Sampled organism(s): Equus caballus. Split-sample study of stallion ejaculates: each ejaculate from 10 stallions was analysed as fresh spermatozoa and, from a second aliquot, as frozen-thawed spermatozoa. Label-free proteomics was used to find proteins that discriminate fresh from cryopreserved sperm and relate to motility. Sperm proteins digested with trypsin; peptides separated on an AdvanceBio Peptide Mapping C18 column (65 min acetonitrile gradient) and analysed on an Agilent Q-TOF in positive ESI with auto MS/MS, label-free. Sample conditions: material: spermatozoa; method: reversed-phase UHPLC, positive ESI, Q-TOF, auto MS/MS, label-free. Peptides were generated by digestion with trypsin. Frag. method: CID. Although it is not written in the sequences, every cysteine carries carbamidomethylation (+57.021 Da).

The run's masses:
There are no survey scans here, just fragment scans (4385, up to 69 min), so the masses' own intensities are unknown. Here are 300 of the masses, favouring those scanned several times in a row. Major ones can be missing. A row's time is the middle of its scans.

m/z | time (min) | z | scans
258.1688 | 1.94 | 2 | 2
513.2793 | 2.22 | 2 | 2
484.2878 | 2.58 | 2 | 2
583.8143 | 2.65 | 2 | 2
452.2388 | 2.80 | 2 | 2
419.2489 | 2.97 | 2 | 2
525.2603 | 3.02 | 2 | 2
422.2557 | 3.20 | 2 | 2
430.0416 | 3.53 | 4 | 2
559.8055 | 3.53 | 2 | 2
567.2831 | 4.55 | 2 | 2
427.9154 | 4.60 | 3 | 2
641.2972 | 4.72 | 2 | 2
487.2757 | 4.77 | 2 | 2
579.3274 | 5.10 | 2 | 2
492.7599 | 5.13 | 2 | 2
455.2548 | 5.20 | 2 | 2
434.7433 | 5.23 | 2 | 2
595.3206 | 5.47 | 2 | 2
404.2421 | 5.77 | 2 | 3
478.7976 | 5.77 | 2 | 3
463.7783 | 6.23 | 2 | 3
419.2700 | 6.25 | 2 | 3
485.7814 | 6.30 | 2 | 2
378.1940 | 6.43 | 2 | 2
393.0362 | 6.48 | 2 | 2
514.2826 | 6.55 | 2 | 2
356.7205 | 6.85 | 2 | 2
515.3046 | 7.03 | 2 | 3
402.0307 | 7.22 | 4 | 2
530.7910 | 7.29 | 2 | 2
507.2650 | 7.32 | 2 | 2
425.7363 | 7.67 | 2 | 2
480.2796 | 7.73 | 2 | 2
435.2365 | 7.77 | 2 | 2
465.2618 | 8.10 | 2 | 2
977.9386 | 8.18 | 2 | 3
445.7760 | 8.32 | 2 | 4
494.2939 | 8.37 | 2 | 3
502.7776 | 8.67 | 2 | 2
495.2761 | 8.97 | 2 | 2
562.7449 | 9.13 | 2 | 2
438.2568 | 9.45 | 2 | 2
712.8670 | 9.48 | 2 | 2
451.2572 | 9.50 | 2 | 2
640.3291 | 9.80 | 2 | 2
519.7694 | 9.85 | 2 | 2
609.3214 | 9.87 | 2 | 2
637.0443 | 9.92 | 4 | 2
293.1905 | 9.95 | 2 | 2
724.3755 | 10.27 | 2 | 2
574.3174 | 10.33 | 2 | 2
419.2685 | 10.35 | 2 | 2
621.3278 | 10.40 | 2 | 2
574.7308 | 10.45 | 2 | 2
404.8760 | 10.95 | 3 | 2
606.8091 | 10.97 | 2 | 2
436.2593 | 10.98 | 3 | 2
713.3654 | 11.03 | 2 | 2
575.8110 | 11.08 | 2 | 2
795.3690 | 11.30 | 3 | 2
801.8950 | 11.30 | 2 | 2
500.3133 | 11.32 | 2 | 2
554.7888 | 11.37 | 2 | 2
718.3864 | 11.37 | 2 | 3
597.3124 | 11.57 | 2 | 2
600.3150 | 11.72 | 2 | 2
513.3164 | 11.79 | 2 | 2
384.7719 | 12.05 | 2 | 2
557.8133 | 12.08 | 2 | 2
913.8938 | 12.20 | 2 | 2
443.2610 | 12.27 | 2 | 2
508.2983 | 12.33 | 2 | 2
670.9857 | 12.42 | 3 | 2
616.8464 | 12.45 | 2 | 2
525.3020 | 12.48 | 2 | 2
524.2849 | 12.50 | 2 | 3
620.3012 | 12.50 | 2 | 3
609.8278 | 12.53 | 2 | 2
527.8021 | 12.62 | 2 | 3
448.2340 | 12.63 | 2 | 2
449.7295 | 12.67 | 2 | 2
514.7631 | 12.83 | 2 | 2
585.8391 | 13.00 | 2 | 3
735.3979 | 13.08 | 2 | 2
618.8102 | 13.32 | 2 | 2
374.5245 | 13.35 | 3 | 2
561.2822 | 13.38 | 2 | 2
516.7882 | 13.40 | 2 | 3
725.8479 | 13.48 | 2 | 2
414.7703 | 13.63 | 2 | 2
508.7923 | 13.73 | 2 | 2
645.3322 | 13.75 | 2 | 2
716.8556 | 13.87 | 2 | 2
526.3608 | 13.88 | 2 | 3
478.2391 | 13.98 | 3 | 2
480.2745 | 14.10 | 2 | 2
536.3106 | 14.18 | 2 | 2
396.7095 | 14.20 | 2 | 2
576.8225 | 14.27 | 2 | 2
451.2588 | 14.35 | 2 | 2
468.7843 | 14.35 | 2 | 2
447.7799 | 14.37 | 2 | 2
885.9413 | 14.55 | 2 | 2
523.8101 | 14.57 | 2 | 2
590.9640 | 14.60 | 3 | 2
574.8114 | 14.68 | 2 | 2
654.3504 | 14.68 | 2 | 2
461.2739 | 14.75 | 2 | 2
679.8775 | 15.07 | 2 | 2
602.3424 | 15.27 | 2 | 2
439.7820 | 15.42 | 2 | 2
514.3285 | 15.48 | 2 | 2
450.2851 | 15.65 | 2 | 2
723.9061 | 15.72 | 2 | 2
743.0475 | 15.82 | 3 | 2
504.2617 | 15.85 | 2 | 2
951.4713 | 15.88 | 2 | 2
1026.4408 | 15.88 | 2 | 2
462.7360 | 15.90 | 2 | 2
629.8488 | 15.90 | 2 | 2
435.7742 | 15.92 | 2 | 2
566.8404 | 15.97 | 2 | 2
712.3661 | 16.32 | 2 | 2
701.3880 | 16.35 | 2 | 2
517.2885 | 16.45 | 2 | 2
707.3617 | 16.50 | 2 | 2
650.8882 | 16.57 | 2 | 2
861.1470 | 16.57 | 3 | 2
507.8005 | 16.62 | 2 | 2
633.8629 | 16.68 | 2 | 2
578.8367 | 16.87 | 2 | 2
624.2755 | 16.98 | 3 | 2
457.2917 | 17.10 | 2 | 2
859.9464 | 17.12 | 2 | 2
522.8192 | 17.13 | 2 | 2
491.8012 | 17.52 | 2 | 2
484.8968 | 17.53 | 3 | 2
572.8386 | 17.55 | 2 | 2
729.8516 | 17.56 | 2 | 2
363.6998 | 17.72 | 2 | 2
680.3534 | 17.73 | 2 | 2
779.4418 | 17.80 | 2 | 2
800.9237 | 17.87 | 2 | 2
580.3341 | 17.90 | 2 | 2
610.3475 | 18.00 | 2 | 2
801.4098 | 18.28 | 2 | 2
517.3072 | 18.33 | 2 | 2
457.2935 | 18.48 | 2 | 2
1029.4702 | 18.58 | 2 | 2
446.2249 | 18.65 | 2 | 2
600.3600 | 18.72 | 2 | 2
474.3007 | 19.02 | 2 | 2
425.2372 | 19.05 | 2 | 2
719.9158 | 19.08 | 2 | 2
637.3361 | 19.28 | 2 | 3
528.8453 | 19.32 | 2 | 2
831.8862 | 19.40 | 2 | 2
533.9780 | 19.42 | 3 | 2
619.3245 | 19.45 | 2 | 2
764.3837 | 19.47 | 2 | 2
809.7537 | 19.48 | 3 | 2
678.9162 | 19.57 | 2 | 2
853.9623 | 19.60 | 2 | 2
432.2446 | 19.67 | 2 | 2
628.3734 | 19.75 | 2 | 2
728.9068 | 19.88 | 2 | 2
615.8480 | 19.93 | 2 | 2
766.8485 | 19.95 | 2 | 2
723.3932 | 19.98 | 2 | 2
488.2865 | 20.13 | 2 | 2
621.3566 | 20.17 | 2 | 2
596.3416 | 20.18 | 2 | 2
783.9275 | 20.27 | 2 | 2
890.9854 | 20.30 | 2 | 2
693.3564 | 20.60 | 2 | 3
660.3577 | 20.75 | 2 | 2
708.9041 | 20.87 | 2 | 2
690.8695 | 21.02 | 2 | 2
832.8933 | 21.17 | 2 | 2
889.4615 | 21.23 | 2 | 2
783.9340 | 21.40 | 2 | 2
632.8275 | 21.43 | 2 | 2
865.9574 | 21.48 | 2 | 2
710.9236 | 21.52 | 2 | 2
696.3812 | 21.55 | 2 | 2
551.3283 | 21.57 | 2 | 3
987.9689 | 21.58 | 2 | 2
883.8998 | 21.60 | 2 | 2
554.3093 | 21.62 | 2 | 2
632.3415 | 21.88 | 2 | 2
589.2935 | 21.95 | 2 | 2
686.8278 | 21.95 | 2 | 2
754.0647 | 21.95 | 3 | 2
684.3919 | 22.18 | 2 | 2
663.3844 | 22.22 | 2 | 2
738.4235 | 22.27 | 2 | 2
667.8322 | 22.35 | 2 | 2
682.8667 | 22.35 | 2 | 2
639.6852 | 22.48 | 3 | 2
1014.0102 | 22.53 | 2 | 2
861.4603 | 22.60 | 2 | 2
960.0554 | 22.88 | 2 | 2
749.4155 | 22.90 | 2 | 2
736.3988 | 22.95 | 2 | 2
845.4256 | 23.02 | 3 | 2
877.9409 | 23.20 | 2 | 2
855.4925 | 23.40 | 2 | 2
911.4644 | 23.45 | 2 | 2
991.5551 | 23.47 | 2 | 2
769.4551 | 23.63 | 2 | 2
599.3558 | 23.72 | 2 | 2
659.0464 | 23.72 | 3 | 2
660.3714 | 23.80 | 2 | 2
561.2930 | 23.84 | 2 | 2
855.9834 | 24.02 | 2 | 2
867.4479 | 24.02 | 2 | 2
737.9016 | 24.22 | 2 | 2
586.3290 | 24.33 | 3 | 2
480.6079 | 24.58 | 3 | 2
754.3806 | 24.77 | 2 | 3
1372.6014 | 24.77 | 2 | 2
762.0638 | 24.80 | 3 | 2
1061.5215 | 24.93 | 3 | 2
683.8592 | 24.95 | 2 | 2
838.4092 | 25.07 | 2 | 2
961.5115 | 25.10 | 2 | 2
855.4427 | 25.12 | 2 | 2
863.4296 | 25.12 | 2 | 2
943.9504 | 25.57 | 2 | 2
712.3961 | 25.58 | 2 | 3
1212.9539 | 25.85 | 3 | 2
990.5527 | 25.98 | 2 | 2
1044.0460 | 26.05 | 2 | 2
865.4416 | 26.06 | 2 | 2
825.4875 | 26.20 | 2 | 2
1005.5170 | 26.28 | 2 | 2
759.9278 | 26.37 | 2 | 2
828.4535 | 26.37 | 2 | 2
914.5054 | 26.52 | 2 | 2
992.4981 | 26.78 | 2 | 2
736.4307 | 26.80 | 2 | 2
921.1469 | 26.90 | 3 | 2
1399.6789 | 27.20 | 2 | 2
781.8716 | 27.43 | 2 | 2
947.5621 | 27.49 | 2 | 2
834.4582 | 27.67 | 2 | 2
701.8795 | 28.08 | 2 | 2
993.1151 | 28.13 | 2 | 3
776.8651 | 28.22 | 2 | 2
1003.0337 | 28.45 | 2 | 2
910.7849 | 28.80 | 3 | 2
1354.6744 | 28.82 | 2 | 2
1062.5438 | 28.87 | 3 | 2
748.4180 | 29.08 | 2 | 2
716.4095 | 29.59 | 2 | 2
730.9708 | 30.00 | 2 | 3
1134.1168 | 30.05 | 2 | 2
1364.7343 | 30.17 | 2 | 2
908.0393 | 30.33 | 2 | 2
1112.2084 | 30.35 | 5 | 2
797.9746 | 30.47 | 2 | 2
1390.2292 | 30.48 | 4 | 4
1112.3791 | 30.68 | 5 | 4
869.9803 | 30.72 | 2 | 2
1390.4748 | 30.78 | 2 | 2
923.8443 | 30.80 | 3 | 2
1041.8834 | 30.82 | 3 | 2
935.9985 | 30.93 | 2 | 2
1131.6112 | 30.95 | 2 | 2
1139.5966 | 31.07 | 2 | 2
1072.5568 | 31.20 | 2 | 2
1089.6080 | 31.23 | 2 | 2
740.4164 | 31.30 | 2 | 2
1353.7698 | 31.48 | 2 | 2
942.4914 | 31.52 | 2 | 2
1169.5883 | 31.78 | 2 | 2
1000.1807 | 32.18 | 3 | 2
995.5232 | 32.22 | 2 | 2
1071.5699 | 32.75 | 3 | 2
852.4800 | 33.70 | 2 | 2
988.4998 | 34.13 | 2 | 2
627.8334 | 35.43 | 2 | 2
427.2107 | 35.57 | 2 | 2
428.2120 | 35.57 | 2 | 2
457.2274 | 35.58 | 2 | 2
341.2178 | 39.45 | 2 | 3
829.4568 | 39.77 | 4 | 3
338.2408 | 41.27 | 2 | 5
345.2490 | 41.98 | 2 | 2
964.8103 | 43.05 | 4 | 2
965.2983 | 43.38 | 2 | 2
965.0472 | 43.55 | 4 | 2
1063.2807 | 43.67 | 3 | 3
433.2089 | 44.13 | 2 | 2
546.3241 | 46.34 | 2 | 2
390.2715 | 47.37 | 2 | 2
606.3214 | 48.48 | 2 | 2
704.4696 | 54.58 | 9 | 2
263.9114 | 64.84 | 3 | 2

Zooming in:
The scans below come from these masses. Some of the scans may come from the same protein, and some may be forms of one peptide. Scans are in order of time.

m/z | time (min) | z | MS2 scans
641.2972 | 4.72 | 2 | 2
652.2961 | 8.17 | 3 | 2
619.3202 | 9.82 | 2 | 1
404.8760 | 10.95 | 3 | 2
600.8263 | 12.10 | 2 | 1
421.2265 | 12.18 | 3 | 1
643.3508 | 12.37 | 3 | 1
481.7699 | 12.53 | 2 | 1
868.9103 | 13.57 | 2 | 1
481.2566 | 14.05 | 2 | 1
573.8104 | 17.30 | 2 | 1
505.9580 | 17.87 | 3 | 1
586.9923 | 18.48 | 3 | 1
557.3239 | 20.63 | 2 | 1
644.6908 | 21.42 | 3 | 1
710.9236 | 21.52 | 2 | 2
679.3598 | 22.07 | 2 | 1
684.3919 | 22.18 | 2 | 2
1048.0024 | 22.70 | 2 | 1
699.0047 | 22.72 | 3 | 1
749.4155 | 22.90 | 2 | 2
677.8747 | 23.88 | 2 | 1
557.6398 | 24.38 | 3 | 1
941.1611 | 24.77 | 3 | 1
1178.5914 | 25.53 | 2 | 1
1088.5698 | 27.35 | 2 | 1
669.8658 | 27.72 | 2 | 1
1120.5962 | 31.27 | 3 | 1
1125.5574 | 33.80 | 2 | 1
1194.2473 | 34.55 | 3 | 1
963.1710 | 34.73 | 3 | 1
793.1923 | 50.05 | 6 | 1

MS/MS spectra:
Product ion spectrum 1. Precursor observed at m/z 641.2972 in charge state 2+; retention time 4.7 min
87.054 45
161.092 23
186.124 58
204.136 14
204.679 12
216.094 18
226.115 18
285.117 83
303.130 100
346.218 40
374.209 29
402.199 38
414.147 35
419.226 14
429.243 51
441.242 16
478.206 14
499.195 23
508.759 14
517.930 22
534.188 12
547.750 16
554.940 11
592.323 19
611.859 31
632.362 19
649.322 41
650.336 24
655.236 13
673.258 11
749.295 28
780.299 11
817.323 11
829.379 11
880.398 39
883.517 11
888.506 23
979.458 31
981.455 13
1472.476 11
Annotated peaks: 204.136: y2, 429.243: y4, 649.322: y6, 880.398: y8, 979.458: y9, 303.130: b3, 402.199: b4, 186.124: y2-H2O, 285.117: b3-H2O, 673.258: b7-NH3, 161.092: a2
Top candidate: STNVCAGYPQGK (90%)
From: Acrosin (ACR, F6ZRT9)

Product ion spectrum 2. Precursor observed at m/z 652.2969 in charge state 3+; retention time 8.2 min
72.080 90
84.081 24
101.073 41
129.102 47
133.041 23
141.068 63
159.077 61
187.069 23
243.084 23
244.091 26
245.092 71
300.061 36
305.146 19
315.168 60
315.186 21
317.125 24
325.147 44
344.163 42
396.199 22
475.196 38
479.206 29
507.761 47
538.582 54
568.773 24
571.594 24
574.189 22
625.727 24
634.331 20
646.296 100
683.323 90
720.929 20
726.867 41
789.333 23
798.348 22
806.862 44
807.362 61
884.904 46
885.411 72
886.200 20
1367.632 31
Annotated peaks: 568.773: y9++, 683.323: y11++, 806.862: y13++, 884.904: y15++, 187.069: b2, 244.091: b3, 129.102: y1-H2O, 798.348: y13-NH3++, 325.147: b4-H2O, 159.077: a2, 646.296: prec-H2O+++, 317.125: int. GVC, 72.080: Imm-V, 84.081: Imm-K-NH3, 133.041: Imm-C(cam), 807.362: y13++ iso1, 885.411: y15++ iso1
Top candidate: GEGVCSTQNSQQCMLKK (90%)
From: Acrosomal vesicle protein 1 (ACRV1, A0A3Q2I040)

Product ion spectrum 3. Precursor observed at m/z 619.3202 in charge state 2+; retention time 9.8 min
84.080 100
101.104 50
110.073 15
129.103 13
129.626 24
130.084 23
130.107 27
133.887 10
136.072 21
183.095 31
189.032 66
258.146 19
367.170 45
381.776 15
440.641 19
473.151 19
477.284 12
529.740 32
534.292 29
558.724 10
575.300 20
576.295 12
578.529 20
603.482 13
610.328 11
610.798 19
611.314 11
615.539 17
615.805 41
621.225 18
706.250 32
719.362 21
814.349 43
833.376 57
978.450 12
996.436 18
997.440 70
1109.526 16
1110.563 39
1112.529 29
Annotated peaks: 575.300: y5, 833.376: y7, 996.436: y8, 1109.526: y9, 534.292: b4, 130.084: y1-NH3, 258.146: y2-H2O, 978.450: y8-H2O, 610.798: prec-NH3++, 84.080: Imm-K-NH3, 136.072: Imm-Y
Top candidate: KIYEEEGLEK (99%)
From: 5'-nucleotidase, cytosolic IB (NT5C1B, F7AJ59)

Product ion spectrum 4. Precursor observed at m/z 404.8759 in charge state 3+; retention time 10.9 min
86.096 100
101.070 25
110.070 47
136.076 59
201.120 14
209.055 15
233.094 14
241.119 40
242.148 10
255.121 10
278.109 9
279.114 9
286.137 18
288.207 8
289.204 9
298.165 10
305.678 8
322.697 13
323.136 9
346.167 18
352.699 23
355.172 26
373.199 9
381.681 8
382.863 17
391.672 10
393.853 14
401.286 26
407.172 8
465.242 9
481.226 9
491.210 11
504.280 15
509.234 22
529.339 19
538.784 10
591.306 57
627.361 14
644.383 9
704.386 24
Annotated peaks: 504.280: y4, 591.306: y5, 704.386: y6, 352.699: y6++, 509.234: b4, 255.121: b4++, 355.172: b6++, 491.210: b4-H2O, 346.167: b6-H2O++, 481.226: a4, 86.096: Imm-L/I, 110.070: Imm-H
Top candidate: HFSHLSSLER (85%)
From: Dpy-19 like 2 (DPY19L2, A0A3Q2GVU4)

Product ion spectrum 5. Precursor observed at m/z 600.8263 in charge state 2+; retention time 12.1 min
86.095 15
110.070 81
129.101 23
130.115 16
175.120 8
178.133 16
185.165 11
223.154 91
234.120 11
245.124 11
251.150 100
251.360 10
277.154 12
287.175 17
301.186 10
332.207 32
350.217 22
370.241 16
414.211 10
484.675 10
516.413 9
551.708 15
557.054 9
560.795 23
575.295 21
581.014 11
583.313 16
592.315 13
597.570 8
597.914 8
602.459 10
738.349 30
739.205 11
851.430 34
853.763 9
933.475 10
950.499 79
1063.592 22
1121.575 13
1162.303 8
Annotated peaks: 175.120: y1, 575.295: y5, 738.349: y6, 851.430: y7, 950.499: y8, 1063.592: y9, 251.150: b2, 350.217: b3, 933.475: y8-NH3, 332.207: b3-H2O, 223.154: a2, 592.315: prec-NH3++, 277.154: int. IY, 86.095: Imm-L/I, 110.070: Imm-H
Top candidate: HLVIYTNQGR (99%)
From: Jacalin-type lectin domain-containing protein (A0A3Q2GVZ5)

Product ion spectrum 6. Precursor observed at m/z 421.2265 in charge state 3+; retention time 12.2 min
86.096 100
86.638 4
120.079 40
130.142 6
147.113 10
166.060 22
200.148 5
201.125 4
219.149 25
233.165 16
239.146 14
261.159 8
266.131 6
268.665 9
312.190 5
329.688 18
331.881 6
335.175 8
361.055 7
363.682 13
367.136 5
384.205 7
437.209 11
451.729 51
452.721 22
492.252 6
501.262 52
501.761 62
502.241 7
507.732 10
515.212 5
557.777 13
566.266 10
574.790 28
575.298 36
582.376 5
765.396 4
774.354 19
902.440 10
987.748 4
Annotated peaks: 147.113: y1, 268.665: y4++, 765.396: y6, 902.440: y7, 451.729: y7++, 501.262: y8++, 574.790: y9++, 261.159: b2, 363.682: b6++, 437.209: b7++, 492.252: y8-H2O++, 233.165: a2, 367.136: int. HND, 384.205: int. FVH, 86.096: Imm-L/I, 120.079: Imm-F, 501.761: y8++ iso1
Top candidate: LFVHNDFNKK (99%)
From: tryptase (LOC100067932, F6UD89)

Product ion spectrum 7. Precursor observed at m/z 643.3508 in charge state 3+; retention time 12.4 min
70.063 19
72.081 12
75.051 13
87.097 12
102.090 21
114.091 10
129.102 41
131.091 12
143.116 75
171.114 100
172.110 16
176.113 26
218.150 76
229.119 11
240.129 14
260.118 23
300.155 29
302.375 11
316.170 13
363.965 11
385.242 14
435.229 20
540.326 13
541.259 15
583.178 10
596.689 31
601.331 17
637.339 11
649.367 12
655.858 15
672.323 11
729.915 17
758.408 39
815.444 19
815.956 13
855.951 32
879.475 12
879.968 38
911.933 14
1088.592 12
Annotated peaks: 218.150: y2, 758.408: y14++, 879.475: y16++, 171.114: b2, 300.155: b3, 855.951: b16++, 129.102: y1-H2O, 143.116: a2, 637.339: prec-H2O+++, 229.119: int. DI, 70.063: Imm-P
Top candidate: GIEIGTKGEKDIEKPDAK (60%)
From: Cylicin N-terminal domain-containing protein (LOC100062681, A0A3Q2IFN4), if the peptide is right

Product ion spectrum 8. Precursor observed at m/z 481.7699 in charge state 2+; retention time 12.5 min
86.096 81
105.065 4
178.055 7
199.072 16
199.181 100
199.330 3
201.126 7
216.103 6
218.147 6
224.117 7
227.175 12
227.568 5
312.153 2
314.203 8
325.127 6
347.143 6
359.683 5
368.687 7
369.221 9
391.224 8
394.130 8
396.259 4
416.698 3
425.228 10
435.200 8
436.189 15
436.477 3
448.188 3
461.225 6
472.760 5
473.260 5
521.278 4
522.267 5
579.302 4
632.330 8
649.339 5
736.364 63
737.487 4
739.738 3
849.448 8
Annotated peaks: 218.147: y2, 521.278: y5, 649.339: y6, 736.364: y7, 368.687: y7++, 849.448: y8, 425.228: y8++, 227.175: b2, 314.203: b3, 201.126: y2-NH3, 359.683: y7-H2O++, 199.181: a2, 472.760: prec-H2O++, 473.260: prec-NH3++, 448.188: int. SQMT, 86.096: Imm-L/I
Top candidate: LISQMTAAK (98%)
From: IQ domain-containing protein N (A0A9L0S995)

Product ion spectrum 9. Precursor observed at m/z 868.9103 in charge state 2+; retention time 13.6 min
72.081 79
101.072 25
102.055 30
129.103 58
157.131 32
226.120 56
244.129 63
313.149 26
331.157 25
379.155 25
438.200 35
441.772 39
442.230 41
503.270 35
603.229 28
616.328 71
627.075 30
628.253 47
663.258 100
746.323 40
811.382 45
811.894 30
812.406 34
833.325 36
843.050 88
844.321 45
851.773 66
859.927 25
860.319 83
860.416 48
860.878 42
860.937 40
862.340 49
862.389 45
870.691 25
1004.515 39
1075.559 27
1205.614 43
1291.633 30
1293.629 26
Annotated peaks: 1004.515: y9, 1075.559: y10, 1291.633: y12, 244.129: b2, 331.157: b3, 862.340: b8, 746.323: b14++, 129.103: y1-H2O, 226.120: b2-H2O, 313.149: b3-H2O, 844.321: b8-H2O, 442.230: int. ALQE, 72.081: Imm-V, 102.055: Imm-E
Top candidate: DKSDSEAESTALQEVK (90%)
From: Cylicin N-terminal domain-containing protein (LOC100062681, A0A3Q2IFN4)

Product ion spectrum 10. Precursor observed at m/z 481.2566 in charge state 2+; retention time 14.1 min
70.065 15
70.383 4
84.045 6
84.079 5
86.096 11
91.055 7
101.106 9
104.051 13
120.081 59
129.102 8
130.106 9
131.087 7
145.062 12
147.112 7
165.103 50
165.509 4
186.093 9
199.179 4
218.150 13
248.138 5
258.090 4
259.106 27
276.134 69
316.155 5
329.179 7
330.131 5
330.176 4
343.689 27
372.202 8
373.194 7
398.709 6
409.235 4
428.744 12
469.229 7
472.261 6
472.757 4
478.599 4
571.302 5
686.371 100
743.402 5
Annotated peaks: 147.112: y1, 218.150: y2, 686.371: y6, 343.689: y6++, 276.134: b2, 129.102: y1-H2O, 329.179: y3-H2O, 571.302: y5-H2O, 398.709: y7-H2O++, 259.106: b2-NH3, 248.138: a2, 330.131: int. EEA, 469.229: int. PLEE, 70.065: Imm-P, 84.045: Imm-E-H2O, 86.096: Imm-L/I, 101.106: Imm-K, 120.081: Imm-F
Top candidate: FQPLEEAK (98%)
From: IQ domain-containing protein N (A0A9L0S995)

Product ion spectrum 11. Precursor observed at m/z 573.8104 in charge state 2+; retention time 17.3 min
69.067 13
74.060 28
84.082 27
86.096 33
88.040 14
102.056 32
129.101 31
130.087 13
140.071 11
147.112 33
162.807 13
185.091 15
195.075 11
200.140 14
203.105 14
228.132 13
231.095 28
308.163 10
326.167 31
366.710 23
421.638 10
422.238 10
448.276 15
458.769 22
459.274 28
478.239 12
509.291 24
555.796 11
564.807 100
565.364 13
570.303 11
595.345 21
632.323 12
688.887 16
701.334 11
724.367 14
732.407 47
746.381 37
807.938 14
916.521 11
Annotated peaks: 147.112: y1, 448.276: y4, 595.345: y5, 732.407: y6, 366.710: y6++, 916.521: y8, 458.769: y8++, 509.291: y9++, 231.095: b2, 129.101: y1-H2O, 130.087: y1-NH3, 326.167: b3-H2O, 102.056: a1, 203.105: a2, 564.807: prec-H2O++, 74.060: Imm-T, 84.082: Imm-K-NH3, 86.096: Imm-L/I
Top candidate: ETLAHFSLTK (99%)
From: hexokinase (HK1, A0A5F5PLX4)

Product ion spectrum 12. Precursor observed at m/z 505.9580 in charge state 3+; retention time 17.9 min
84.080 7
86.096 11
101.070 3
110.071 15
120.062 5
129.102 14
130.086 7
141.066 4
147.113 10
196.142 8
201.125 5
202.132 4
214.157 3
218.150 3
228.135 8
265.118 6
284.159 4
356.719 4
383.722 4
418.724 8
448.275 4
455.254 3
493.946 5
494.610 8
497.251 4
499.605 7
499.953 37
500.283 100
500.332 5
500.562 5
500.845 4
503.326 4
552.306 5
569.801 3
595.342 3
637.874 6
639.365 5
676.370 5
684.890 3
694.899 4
Against scan 11, this peptide measures about 369.25 Da heavier. Recurring here: that scan's y1, y4 and y5.
Annotated peaks: 147.113: y1, 448.275: y4, 595.342: y5, 129.102: y1-H2O, 130.086: y1-NH3, 383.722: b7-H2O++, 569.801: b10-NH3++, 676.370: b12-H2O++, 101.070: a1, 214.157: a2, 499.953: prec-H2O+++, 500.283: prec-NH3+++, 201.125: int. SL, 84.080: Imm-K-NH3, 86.096: Imm-L/I, 110.071: Imm-H
Top candidate: QIKETLAHFSLTK (90%)
From: hexokinase (HK1, A0A5F5PLX4)

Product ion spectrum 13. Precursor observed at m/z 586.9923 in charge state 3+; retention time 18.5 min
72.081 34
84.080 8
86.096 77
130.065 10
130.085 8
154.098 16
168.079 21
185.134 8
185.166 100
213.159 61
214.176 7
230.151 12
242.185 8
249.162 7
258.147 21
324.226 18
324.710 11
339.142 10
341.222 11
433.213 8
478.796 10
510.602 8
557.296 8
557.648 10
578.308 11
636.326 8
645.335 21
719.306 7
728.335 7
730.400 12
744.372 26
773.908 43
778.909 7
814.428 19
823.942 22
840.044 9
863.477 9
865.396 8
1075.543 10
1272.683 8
Annotated peaks: 728.335: y5, 865.396: y6, 1075.543: y8, 645.335: y10++, 730.400: y12++, 773.908: y13++, 213.159: b2, 130.085: y1-NH3, 258.147: y2-H2O, 636.326: y10-H2O++, 814.428: y14-H2O++, 185.166: a2, 72.081: Imm-V, 84.080: Imm-K-NH3, 86.096: Imm-L/I
Top candidate: IVSGIITPIHEHWEK (90%)
From: Proteasome inhibitor PI31 subunit (PSMF1, F6YY33)

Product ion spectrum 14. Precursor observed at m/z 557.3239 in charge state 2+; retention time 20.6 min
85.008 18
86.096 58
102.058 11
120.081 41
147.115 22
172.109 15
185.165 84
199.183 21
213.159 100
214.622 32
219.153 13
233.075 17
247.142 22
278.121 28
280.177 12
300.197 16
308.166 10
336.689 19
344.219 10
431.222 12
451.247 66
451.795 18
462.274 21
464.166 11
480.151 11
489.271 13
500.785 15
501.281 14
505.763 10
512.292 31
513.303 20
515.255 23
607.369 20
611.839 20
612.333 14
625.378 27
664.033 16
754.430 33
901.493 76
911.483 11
Annotated peaks: 512.292: y4, 625.378: y5, 754.430: y6, 901.493: y7, 451.247: y7++, 500.785: y8++, 213.159: b2, 489.271: b4, 607.369: y5-H2O, 185.165: a2, 247.142: int. VF, 86.096: Imm-L/I, 120.081: Imm-F
Top candidate: LVFEISHLR (99%)
From: Dynein axonemal heavy chain 17 (DNAH17, A0A9L0RG33)

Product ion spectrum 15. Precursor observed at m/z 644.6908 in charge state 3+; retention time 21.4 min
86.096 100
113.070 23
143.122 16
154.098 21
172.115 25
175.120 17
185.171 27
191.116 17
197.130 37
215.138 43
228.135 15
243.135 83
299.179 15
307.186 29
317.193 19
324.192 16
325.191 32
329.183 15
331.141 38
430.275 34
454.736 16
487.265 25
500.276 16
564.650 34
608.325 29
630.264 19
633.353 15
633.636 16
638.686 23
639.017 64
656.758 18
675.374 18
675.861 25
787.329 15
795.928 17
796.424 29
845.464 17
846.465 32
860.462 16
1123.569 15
Annotated peaks: 795.928: y13++, 845.464: y14++, 243.135: b2, 675.374: y5-NH3, 324.192: b3-H2O, 215.138: a2, 638.686: prec-H2O+++, 639.017: prec-NH3+++, 329.183: int. AKE, 86.096: Imm-L/I, 796.424: y13++ iso1
Top candidate: ELVLQAAKEEEEIFRK (60%)
From: Meiosis-specific nuclear structural protein 1 (MNS1, A0A9L0S108), if the peptide is right

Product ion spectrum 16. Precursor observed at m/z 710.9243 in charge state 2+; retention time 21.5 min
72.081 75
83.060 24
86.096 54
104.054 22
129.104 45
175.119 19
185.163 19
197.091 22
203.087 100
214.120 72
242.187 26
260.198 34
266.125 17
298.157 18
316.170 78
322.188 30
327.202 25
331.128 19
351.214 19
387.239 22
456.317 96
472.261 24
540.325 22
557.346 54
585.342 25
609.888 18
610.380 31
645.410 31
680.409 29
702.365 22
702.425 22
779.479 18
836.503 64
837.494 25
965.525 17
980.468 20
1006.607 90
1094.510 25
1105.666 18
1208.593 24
Annotated peaks: 260.198: y2, 456.317: y4, 680.409: y6, 779.479: y7, 836.503: y8, 1006.607: y10, 1105.666: y11, 609.888: y12++, 645.410: y13++, 203.087: b2, 316.170: b3, 472.261: b5, 585.342: b6, 965.525: b10, 129.104: y1-H2O, 242.187: y2-H2O, 298.157: b3-H2O, 557.346: a6, 327.202: int. VGLG, 72.081: Imm-V, 86.096: Imm-L/I, 104.054: Imm-M
Top candidate: MALVGLGVSHPVLK (99%)
From: Cytochrome b-c1 complex subunit 2, mitochondrial (K9K4B9)

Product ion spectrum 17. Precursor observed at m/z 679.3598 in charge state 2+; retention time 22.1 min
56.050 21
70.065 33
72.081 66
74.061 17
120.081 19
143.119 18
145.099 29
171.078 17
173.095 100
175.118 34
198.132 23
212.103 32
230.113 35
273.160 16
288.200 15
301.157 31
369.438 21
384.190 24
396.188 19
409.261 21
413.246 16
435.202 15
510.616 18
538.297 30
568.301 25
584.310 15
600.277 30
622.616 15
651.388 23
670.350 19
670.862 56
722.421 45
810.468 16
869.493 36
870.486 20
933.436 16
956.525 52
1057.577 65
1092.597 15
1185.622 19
Annotated peaks: 175.118: y1, 288.200: y2, 538.297: y4, 651.388: y5, 722.421: y6, 869.493: y7, 956.525: y8, 1057.577: y9, 1185.622: y11, 173.095: b2, 230.113: b3, 584.310: y11-H2O++, 212.103: b3-H2O, 384.190: b5-H2O, 145.099: a2, 670.350: prec-H2O++, 74.061: Imm-T, 120.081: Imm-F
Top candidate: ATGATSFALYSLR (99%)
From: Chromosome 1 C15orf48 homolog (A0A9R1SP88)

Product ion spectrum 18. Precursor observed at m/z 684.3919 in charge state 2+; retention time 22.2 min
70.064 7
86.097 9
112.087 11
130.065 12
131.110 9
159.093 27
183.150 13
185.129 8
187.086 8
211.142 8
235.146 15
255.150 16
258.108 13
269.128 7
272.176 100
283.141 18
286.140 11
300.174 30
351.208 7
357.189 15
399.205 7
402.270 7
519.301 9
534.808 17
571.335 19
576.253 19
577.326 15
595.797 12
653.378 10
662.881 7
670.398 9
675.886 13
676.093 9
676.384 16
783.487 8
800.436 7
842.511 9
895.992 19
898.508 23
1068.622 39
Annotated peaks: 272.176: y2, 571.335: y5, 670.398: y6, 783.487: y7, 898.508: y8, 1068.622: y10, 534.808: y10++, 300.174: b2, 357.189: b3, 255.150: y2-NH3, 653.378: y6-NH3, 675.886: prec-NH3++, 286.140: int. GLD, 70.064: Imm-P, 86.097: Imm-L/I, 112.087: Imm-R-NH3, 159.093: Imm-W, 676.384: prec-NH3++ iso1
Top candidate: WIGLDLVNGKPR (99%)
From: T-complex protein 1 subunit alpha (TCP1, A0A3Q2HLJ5)

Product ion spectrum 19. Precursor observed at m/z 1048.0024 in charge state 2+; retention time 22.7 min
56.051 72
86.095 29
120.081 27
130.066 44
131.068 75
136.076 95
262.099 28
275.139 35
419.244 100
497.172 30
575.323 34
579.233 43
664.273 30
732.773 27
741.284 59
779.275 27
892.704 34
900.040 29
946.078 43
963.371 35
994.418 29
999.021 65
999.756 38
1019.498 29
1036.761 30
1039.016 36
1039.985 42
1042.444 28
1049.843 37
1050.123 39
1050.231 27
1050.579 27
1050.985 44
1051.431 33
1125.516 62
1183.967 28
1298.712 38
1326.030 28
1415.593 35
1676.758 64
Annotated peaks: 419.244: y3, 1676.758: b14, 1039.016: prec-H2O++, 86.095: Imm-L/I, 136.076: Imm-Y
Top candidate: ALYPTQEDRDCVIDMLR (60%)
From: 5'-nucleotidase, cytosolic IB (NT5C1B, F7AJ59), if the peptide is right

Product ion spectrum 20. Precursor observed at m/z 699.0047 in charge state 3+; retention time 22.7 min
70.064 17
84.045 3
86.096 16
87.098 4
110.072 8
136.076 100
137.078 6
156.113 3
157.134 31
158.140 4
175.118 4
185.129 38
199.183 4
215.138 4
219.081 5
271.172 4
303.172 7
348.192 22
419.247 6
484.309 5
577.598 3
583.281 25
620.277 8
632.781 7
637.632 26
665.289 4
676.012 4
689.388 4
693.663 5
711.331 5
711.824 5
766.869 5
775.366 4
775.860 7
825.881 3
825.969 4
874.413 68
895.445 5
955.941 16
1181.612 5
Annotated peaks: 175.118: y1, 419.247: y3, 711.331: y11++, 775.366: y12++, 825.881: y13++, 874.413: y14++, 955.941: y15++, 637.632: y15+++, 185.129: b2, 348.192: b3, 271.172: y2-NH3, 157.134: a2, 70.064: Imm-P, 84.045: Imm-E-H2O, 86.096: Imm-L/I, 136.076: Imm-Y, 137.078: Imm-Y iso1
Top candidate: ALYPTQEDRDCVIDMLR (90%)
From: 5'-nucleotidase, cytosolic IB (NT5C1B, F7AJ59)

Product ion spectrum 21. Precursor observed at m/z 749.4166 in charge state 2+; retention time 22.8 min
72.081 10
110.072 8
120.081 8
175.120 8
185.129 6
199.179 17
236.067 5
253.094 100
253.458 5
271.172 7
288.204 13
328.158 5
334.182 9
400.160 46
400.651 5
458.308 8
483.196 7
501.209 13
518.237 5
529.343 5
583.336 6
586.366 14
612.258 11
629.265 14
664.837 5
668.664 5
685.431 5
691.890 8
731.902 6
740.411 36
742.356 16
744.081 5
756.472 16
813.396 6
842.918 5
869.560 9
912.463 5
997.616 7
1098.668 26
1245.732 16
Annotated peaks: 175.120: y1, 288.204: y2, 458.308: y4, 586.366: y5, 685.431: y6, 756.472: y7, 869.560: y8, 997.616: y9, 1098.668: y10, 1245.732: y11, 691.890: y12++, 253.094: b2, 400.160: b3, 501.209: b4, 629.265: b5, 742.356: b6, 813.396: b7, 912.463: b8, 271.172: y2-NH3, 483.196: b4-H2O, 740.411: prec-H2O++, 185.129: int. LA, 72.081: Imm-V, 110.072: Imm-H, 120.081: Imm-F
Top candidate: DHFTQLAVQAVLR (99%)
From: T-complex protein 1 subunit beta (CCT2, A0A3Q2GXR2)

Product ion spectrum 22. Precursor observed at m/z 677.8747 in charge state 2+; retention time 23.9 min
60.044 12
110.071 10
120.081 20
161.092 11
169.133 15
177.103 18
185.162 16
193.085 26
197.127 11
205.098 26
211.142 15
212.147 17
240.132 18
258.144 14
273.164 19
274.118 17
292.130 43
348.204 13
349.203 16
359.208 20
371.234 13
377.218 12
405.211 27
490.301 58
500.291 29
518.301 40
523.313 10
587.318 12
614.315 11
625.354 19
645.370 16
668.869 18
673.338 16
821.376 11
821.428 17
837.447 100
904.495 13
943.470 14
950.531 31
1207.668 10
Annotated peaks: 193.085: y2, 837.447: y8, 950.531: y9, 1207.668: y12, 205.098: b2, 292.130: b3, 405.211: b4, 518.301: b5, 625.354: b12++, 523.313: y10-H2O++, 274.118: b3-H2O, 500.291: b5-H2O, 177.103: a2, 377.218: a4, 490.301: a5, 668.869: prec-H2O++, 169.133: int. PV-CO, 197.127: int. PV, 258.144: int. GSL, 348.204: int. PIH, 645.370: int. PIHPVT, 60.044: Imm-S, 110.071: Imm-H, 120.081: Imm-F
Top candidate: FGSLLPIHPVTSS (99%)
From: Serine/threonine-protein phosphatase 2A activator (PTPA, A0A5F5PWU1)

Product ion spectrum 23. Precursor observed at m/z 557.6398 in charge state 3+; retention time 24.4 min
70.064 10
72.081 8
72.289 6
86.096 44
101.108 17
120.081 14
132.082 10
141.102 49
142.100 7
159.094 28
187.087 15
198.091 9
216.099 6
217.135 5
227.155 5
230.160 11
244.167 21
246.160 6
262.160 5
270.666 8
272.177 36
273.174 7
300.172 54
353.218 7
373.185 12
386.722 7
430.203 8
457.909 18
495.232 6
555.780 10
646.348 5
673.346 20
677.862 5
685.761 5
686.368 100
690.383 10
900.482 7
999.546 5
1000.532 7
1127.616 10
Annotated peaks: 244.167: y2, 673.346: y6, 900.482: y8, 999.546: y9, 1127.616: y10, 686.368: y12++, 300.172: b2, 270.666: y5-H2O++, 677.862: y12-NH3++, 272.177: a2, 373.185: int. PFQ, 70.064: Imm-P, 72.081: Imm-V, 86.096: Imm-L/I, 101.108: Imm-K, 120.081: Imm-F, 159.094: Imm-W
Top candidate: LWPFQVINDEGKPK (90%)
From: Heat shock 70 kDa protein 1-like (HSPA1L, F7D7T6)

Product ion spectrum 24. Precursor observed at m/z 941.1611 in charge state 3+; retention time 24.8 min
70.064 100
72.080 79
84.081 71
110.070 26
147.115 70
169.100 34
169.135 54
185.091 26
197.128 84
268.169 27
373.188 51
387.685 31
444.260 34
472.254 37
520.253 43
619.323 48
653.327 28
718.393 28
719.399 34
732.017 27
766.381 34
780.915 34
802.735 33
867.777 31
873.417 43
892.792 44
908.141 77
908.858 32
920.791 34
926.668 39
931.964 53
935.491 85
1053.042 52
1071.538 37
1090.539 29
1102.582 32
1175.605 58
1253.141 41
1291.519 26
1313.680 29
Annotated peaks: 147.115: y1, 780.915: y15++, 1175.605: y22++, 908.141: y26+++, 197.128: b2, 268.169: b3, 472.254: b5, 619.323: b6, 718.393: b7, 1253.141: b24++, 169.135: a2, 444.260: a5, 935.491: prec-NH3+++, 185.091: int. SP, 373.188: int. PAGF, 520.253: int. PAGFF, 70.064: Imm-P, 72.080: Imm-V, 84.081: Imm-K-NH3, 110.070: Imm-H
Top candidate: VPAGFFVGSYVHGAMHSPSLHNLVLGK (90%)
From: Elongation factor Ts, mitochondrial (TSFM, A0A9L0RM92)

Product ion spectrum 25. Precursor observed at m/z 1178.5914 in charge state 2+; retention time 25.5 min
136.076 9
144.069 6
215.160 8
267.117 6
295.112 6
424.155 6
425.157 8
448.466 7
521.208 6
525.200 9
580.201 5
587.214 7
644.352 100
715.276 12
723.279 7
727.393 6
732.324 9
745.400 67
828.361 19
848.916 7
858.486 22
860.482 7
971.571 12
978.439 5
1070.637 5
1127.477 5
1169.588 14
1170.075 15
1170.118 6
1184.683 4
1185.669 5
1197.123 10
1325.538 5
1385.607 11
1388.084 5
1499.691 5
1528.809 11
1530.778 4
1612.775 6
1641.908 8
Annotated peaks: 644.352: y6, 745.400: y7, 858.486: y8, 971.571: y9, 1070.637: y10, 1184.683: y11, 1528.809: y14, 1641.908: y15, 295.112: b2, 424.155: b3, 587.214: b4, 715.276: b5, 828.361: b6, 1385.607: b11, 727.393: y7-H2O, 267.117: a2, 1169.588: prec-H2O++, 1170.075: prec-NH3++, 136.076: Imm-Y
Top candidate: YMEYQLTNENVILTPGPAFR (99%)
From: 5'-nucleotidase, cytosolic IB (NT5C1B, F7AJ59)

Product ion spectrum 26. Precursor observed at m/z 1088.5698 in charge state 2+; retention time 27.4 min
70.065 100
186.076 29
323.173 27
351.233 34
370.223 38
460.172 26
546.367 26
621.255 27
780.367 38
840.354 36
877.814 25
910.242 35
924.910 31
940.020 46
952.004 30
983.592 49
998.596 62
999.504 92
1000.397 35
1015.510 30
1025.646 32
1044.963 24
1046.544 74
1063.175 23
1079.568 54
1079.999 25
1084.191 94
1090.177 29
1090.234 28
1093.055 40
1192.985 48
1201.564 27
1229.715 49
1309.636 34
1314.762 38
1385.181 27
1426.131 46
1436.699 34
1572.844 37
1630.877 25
Annotated peaks: 1314.762: y11, 1572.844: y13, 1015.510: b18++, 1079.568: prec-H2O++
Top candidate: FQAAVSEELQELSNDVLRK (60%); SAALPPAARSPAAPGGGSGSGGRAR (10%)
More than one sequence is compatible with the scan.
From: F-actin-capping protein subunit alpha (LOC111773936, A0A3Q2HB92), if the peptide is right

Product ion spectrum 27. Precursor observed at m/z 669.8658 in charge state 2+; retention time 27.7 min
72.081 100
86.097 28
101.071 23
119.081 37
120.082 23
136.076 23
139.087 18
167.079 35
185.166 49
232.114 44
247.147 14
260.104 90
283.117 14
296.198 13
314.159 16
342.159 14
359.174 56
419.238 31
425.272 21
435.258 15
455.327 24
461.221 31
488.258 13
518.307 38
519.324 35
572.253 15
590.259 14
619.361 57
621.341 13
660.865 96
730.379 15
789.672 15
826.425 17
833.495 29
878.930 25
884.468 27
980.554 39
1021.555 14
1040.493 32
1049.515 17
Annotated peaks: 419.238: y3, 518.307: y4, 619.361: y5, 833.495: y7, 980.554: y8, 260.104: b2, 359.174: b3, 590.259: b5-NH3, 101.071: a1, 232.114: a2, 660.865: prec-H2O++, 72.081: Imm-V, 86.097: Imm-L/I, 120.082: Imm-F
Top candidate: QMVFTLTVPFR (99%)
From: L antigen family member 3 (LOC100630589, A0A3Q2H5R3)

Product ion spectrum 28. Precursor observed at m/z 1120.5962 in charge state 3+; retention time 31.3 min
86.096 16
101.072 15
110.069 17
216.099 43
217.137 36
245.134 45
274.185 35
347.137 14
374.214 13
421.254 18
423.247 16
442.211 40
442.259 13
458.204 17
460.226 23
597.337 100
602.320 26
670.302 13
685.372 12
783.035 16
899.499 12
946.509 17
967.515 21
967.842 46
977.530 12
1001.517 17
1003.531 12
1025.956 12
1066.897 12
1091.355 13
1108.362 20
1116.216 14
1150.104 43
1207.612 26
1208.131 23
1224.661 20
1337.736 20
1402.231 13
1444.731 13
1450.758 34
Annotated peaks: 274.185: y2, 421.254: y3, 977.530: y9, 1001.517: y18++, 1150.104: y21++, 1207.612: y22++, 1402.231: y25++, 1450.758: y26++, 245.134: b2, 460.226: b4, 946.509: b8, 442.211: b4-H2O, 217.137: a2, 216.099: int. SQ, 602.320: int. PYLLD, 86.096: Imm-L/I, 101.072: Imm-Q, 110.069: Imm-H
Top candidate: MLSQPYLLDPSITLGQYVEPHGVSVVDFVR (90%)
From: Elongation factor Ts, mitochondrial (TSFM, A0A9L0RM92)

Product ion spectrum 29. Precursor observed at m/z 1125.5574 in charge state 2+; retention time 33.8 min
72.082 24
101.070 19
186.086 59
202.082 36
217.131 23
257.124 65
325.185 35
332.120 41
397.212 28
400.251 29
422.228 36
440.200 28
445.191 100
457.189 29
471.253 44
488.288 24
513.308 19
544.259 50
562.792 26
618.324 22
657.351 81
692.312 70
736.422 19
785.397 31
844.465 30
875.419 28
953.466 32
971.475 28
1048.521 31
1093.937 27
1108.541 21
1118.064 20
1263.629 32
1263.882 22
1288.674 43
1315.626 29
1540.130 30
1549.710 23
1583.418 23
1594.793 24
Annotated peaks: nothing assigned
Top candidate: unknown

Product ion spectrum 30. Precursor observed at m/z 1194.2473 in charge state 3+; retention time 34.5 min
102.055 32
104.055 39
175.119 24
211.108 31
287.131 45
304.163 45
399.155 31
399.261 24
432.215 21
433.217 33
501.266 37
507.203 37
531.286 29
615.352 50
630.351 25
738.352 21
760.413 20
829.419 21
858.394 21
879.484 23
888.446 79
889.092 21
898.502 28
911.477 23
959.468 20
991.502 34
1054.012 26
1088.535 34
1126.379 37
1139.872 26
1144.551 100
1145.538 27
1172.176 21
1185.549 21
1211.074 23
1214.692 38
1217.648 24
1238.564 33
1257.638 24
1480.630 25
Annotated peaks: 175.119: y1, 304.163: y2, 432.215: y3, 531.286: y4, 630.351: y5, 888.446: y7, 959.468: y8, 1144.551: y10, 1257.638: y11, 738.352: y13++, 287.131: b4, 501.266: b6, 507.203: int. EETF, 102.055: Imm-E, 104.055: Imm-M
Top candidate: ASGATILSTLANLEGEETFEASMLGQAEEVVQER (90%)
From: T-complex protein 1 subunit alpha (TCP1, A0A3Q2HLJ5)

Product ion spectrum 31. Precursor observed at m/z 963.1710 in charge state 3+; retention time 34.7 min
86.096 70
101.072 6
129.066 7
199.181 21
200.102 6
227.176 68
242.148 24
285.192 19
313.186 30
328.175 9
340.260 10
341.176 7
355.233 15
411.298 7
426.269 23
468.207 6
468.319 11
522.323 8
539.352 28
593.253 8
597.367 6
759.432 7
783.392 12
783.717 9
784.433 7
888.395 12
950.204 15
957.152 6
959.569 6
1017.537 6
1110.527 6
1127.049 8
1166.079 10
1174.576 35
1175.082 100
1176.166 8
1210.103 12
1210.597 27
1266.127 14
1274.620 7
Annotated peaks: 759.432: y6, 1175.082: y20++, 1210.597: y21++, 1274.620: y22++, 227.176: b2, 340.260: b3, 468.319: b4, 539.352: b5, 1166.079: y20-H2O++, 1266.127: y22-NH3++, 522.323: b5-NH3, 199.181: a2, 957.152: prec-H2O+++, 200.102: int. QA, 242.148: int. IQ, 313.186: int. IQA, 355.233: int. LIQ, 426.269: int. LIQA, 86.096: Imm-L/I, 101.072: Imm-Q
Top candidate: LLIQAPPGEFLN[Deamidated]AFDDLCLLVRDEK (45%)
From: F-actin-capping protein subunit alpha (LOC111773936, A0A3Q2HB92), if the peptide is right

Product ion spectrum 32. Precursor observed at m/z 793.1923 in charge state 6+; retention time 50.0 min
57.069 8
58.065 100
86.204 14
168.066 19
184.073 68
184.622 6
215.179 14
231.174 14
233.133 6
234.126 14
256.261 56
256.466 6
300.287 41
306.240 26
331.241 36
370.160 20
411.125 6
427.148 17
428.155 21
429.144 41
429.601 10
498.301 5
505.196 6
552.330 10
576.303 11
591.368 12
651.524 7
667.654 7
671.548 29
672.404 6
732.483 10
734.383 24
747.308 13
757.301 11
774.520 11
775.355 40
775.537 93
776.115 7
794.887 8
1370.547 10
Annotated peaks: nothing assigned
Top candidate: unidentified

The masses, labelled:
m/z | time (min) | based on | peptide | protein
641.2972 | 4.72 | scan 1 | STNVCAGYPQGK | ACR
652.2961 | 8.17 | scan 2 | GEGVCSTQNSQQCMLKK | ACRV1
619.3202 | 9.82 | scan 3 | KIYEEEGLEK | NT5C1B
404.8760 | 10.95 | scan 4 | HFSHLSSLER | DPY19L2
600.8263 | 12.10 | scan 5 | HLVIYTNQGR | Jacalin-type lectin domain-containing protein (A0A3Q2GVZ5)
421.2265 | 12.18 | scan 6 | LFVHNDFNKK | tryptase (F6UD89)
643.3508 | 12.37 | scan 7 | GIEIGTKGEKDIEKPDAK (uncertain) | Cylicin N-terminal domain-containing protein (A0A3Q2IFN4), if the peptide is right
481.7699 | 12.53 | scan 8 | LISQMTAAK | IQ domain-containing protein N (A0A9L0S995)
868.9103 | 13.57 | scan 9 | DKSDSEAESTALQEVK | Cylicin N-terminal domain-containing protein (A0A3Q2IFN4)
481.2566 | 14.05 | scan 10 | FQPLEEAK | IQ domain-containing protein N (A0A9L0S995)
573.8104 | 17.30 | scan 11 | ETLAHFSLTK | HK1
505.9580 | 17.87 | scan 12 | QIKETLAHFSLTK | HK1
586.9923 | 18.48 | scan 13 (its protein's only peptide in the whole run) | IVSGIITPIHEHWEK | PSMF1 (rests on one peptide)
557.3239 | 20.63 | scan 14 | LVFEISHLR | DNAH17
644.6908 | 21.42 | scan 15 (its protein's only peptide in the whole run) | ELVLQAAKEEEEIFRK (uncertain) | MNS1, if the peptide is right (rests on one peptide)
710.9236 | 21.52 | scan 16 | MALVGLGVSHPVLK | Cytochrome b-c1 complex subunit 2, mitochondrial (K9K4B9)
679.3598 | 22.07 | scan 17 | ATGATSFALYSLR | Chromosome 1 C15orf48 homolog (A0A9R1SP88)
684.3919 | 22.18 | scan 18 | WIGLDLVNGKPR | TCP1
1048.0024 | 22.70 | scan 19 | ALYPTQEDRDCVIDMLR (uncertain) | NT5C1B, if the peptide is right
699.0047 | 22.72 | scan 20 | ALYPTQEDRDCVIDMLR | NT5C1B
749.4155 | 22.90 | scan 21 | DHFTQLAVQAVLR | CCT2
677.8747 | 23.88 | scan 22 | FGSLLPIHPVTSS | PTPA
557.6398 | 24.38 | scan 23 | LWPFQVINDEGKPK | HSPA1L
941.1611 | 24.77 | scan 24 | VPAGFFVGSYVHGAMHSPSLHNLVLGK | TSFM
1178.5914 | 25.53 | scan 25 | YMEYQLTNENVILTPGPAFR | NT5C1B
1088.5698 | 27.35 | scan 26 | FQAAVSEELQELSNDVLRK (uncertain) | F-actin-capping protein subunit alpha (A0A3Q2HB92), if the peptide is right
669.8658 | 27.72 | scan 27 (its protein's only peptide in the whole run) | QMVFTLTVPFR | L antigen family member 3 (A0A3Q2H5R3) (rests on one peptide)
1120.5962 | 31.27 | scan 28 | MLSQPYLLDPSITLGQYVEPHGVSVVDFVR | TSFM
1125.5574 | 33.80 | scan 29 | not assigned | -
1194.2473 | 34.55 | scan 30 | ASGATILSTLANLEGEETFEASMLGQAEEVVQER | TCP1
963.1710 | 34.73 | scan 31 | LLIQAPPGEFLN[Deamidated]AFDDLCLLVRDEK (only a guess) | F-actin-capping protein subunit alpha (A0A3Q2HB92), if the peptide is right
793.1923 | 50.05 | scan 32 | not assigned | -

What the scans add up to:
- Scans 3, 20 and 25: 3 peptides of 5'-nucleotidase, cytosolic IB (NT5C1B, F7AJ59). These scans cover residues 250-266 and 320-349 of its 608 residues. Scan 19 may belong here too.
- Scans 8 and 10: 2 peptides of IQ domain-containing protein N (A0A9L0S995). These scans cover residues 105-113 and 155-162 of its 3469 residues.
- Scans 11 and 12: 2 peptides of hexokinase (HK1, A0A5F5PLX4). These scans cover residues 490-502 of its 936 residues.
- Scans 18 and 30: 2 peptides of T-complex protein 1 subunit alpha (TCP1, A0A3Q2HLJ5). These scans cover residues 329-362 and 492-503 of its 563 residues.
- Scans 24 and 28: 2 peptides of Elongation factor Ts, mitochondrial (TSFM, A0A9L0RM92). These scans cover residues 249-275 and 325-354 of its 367 residues.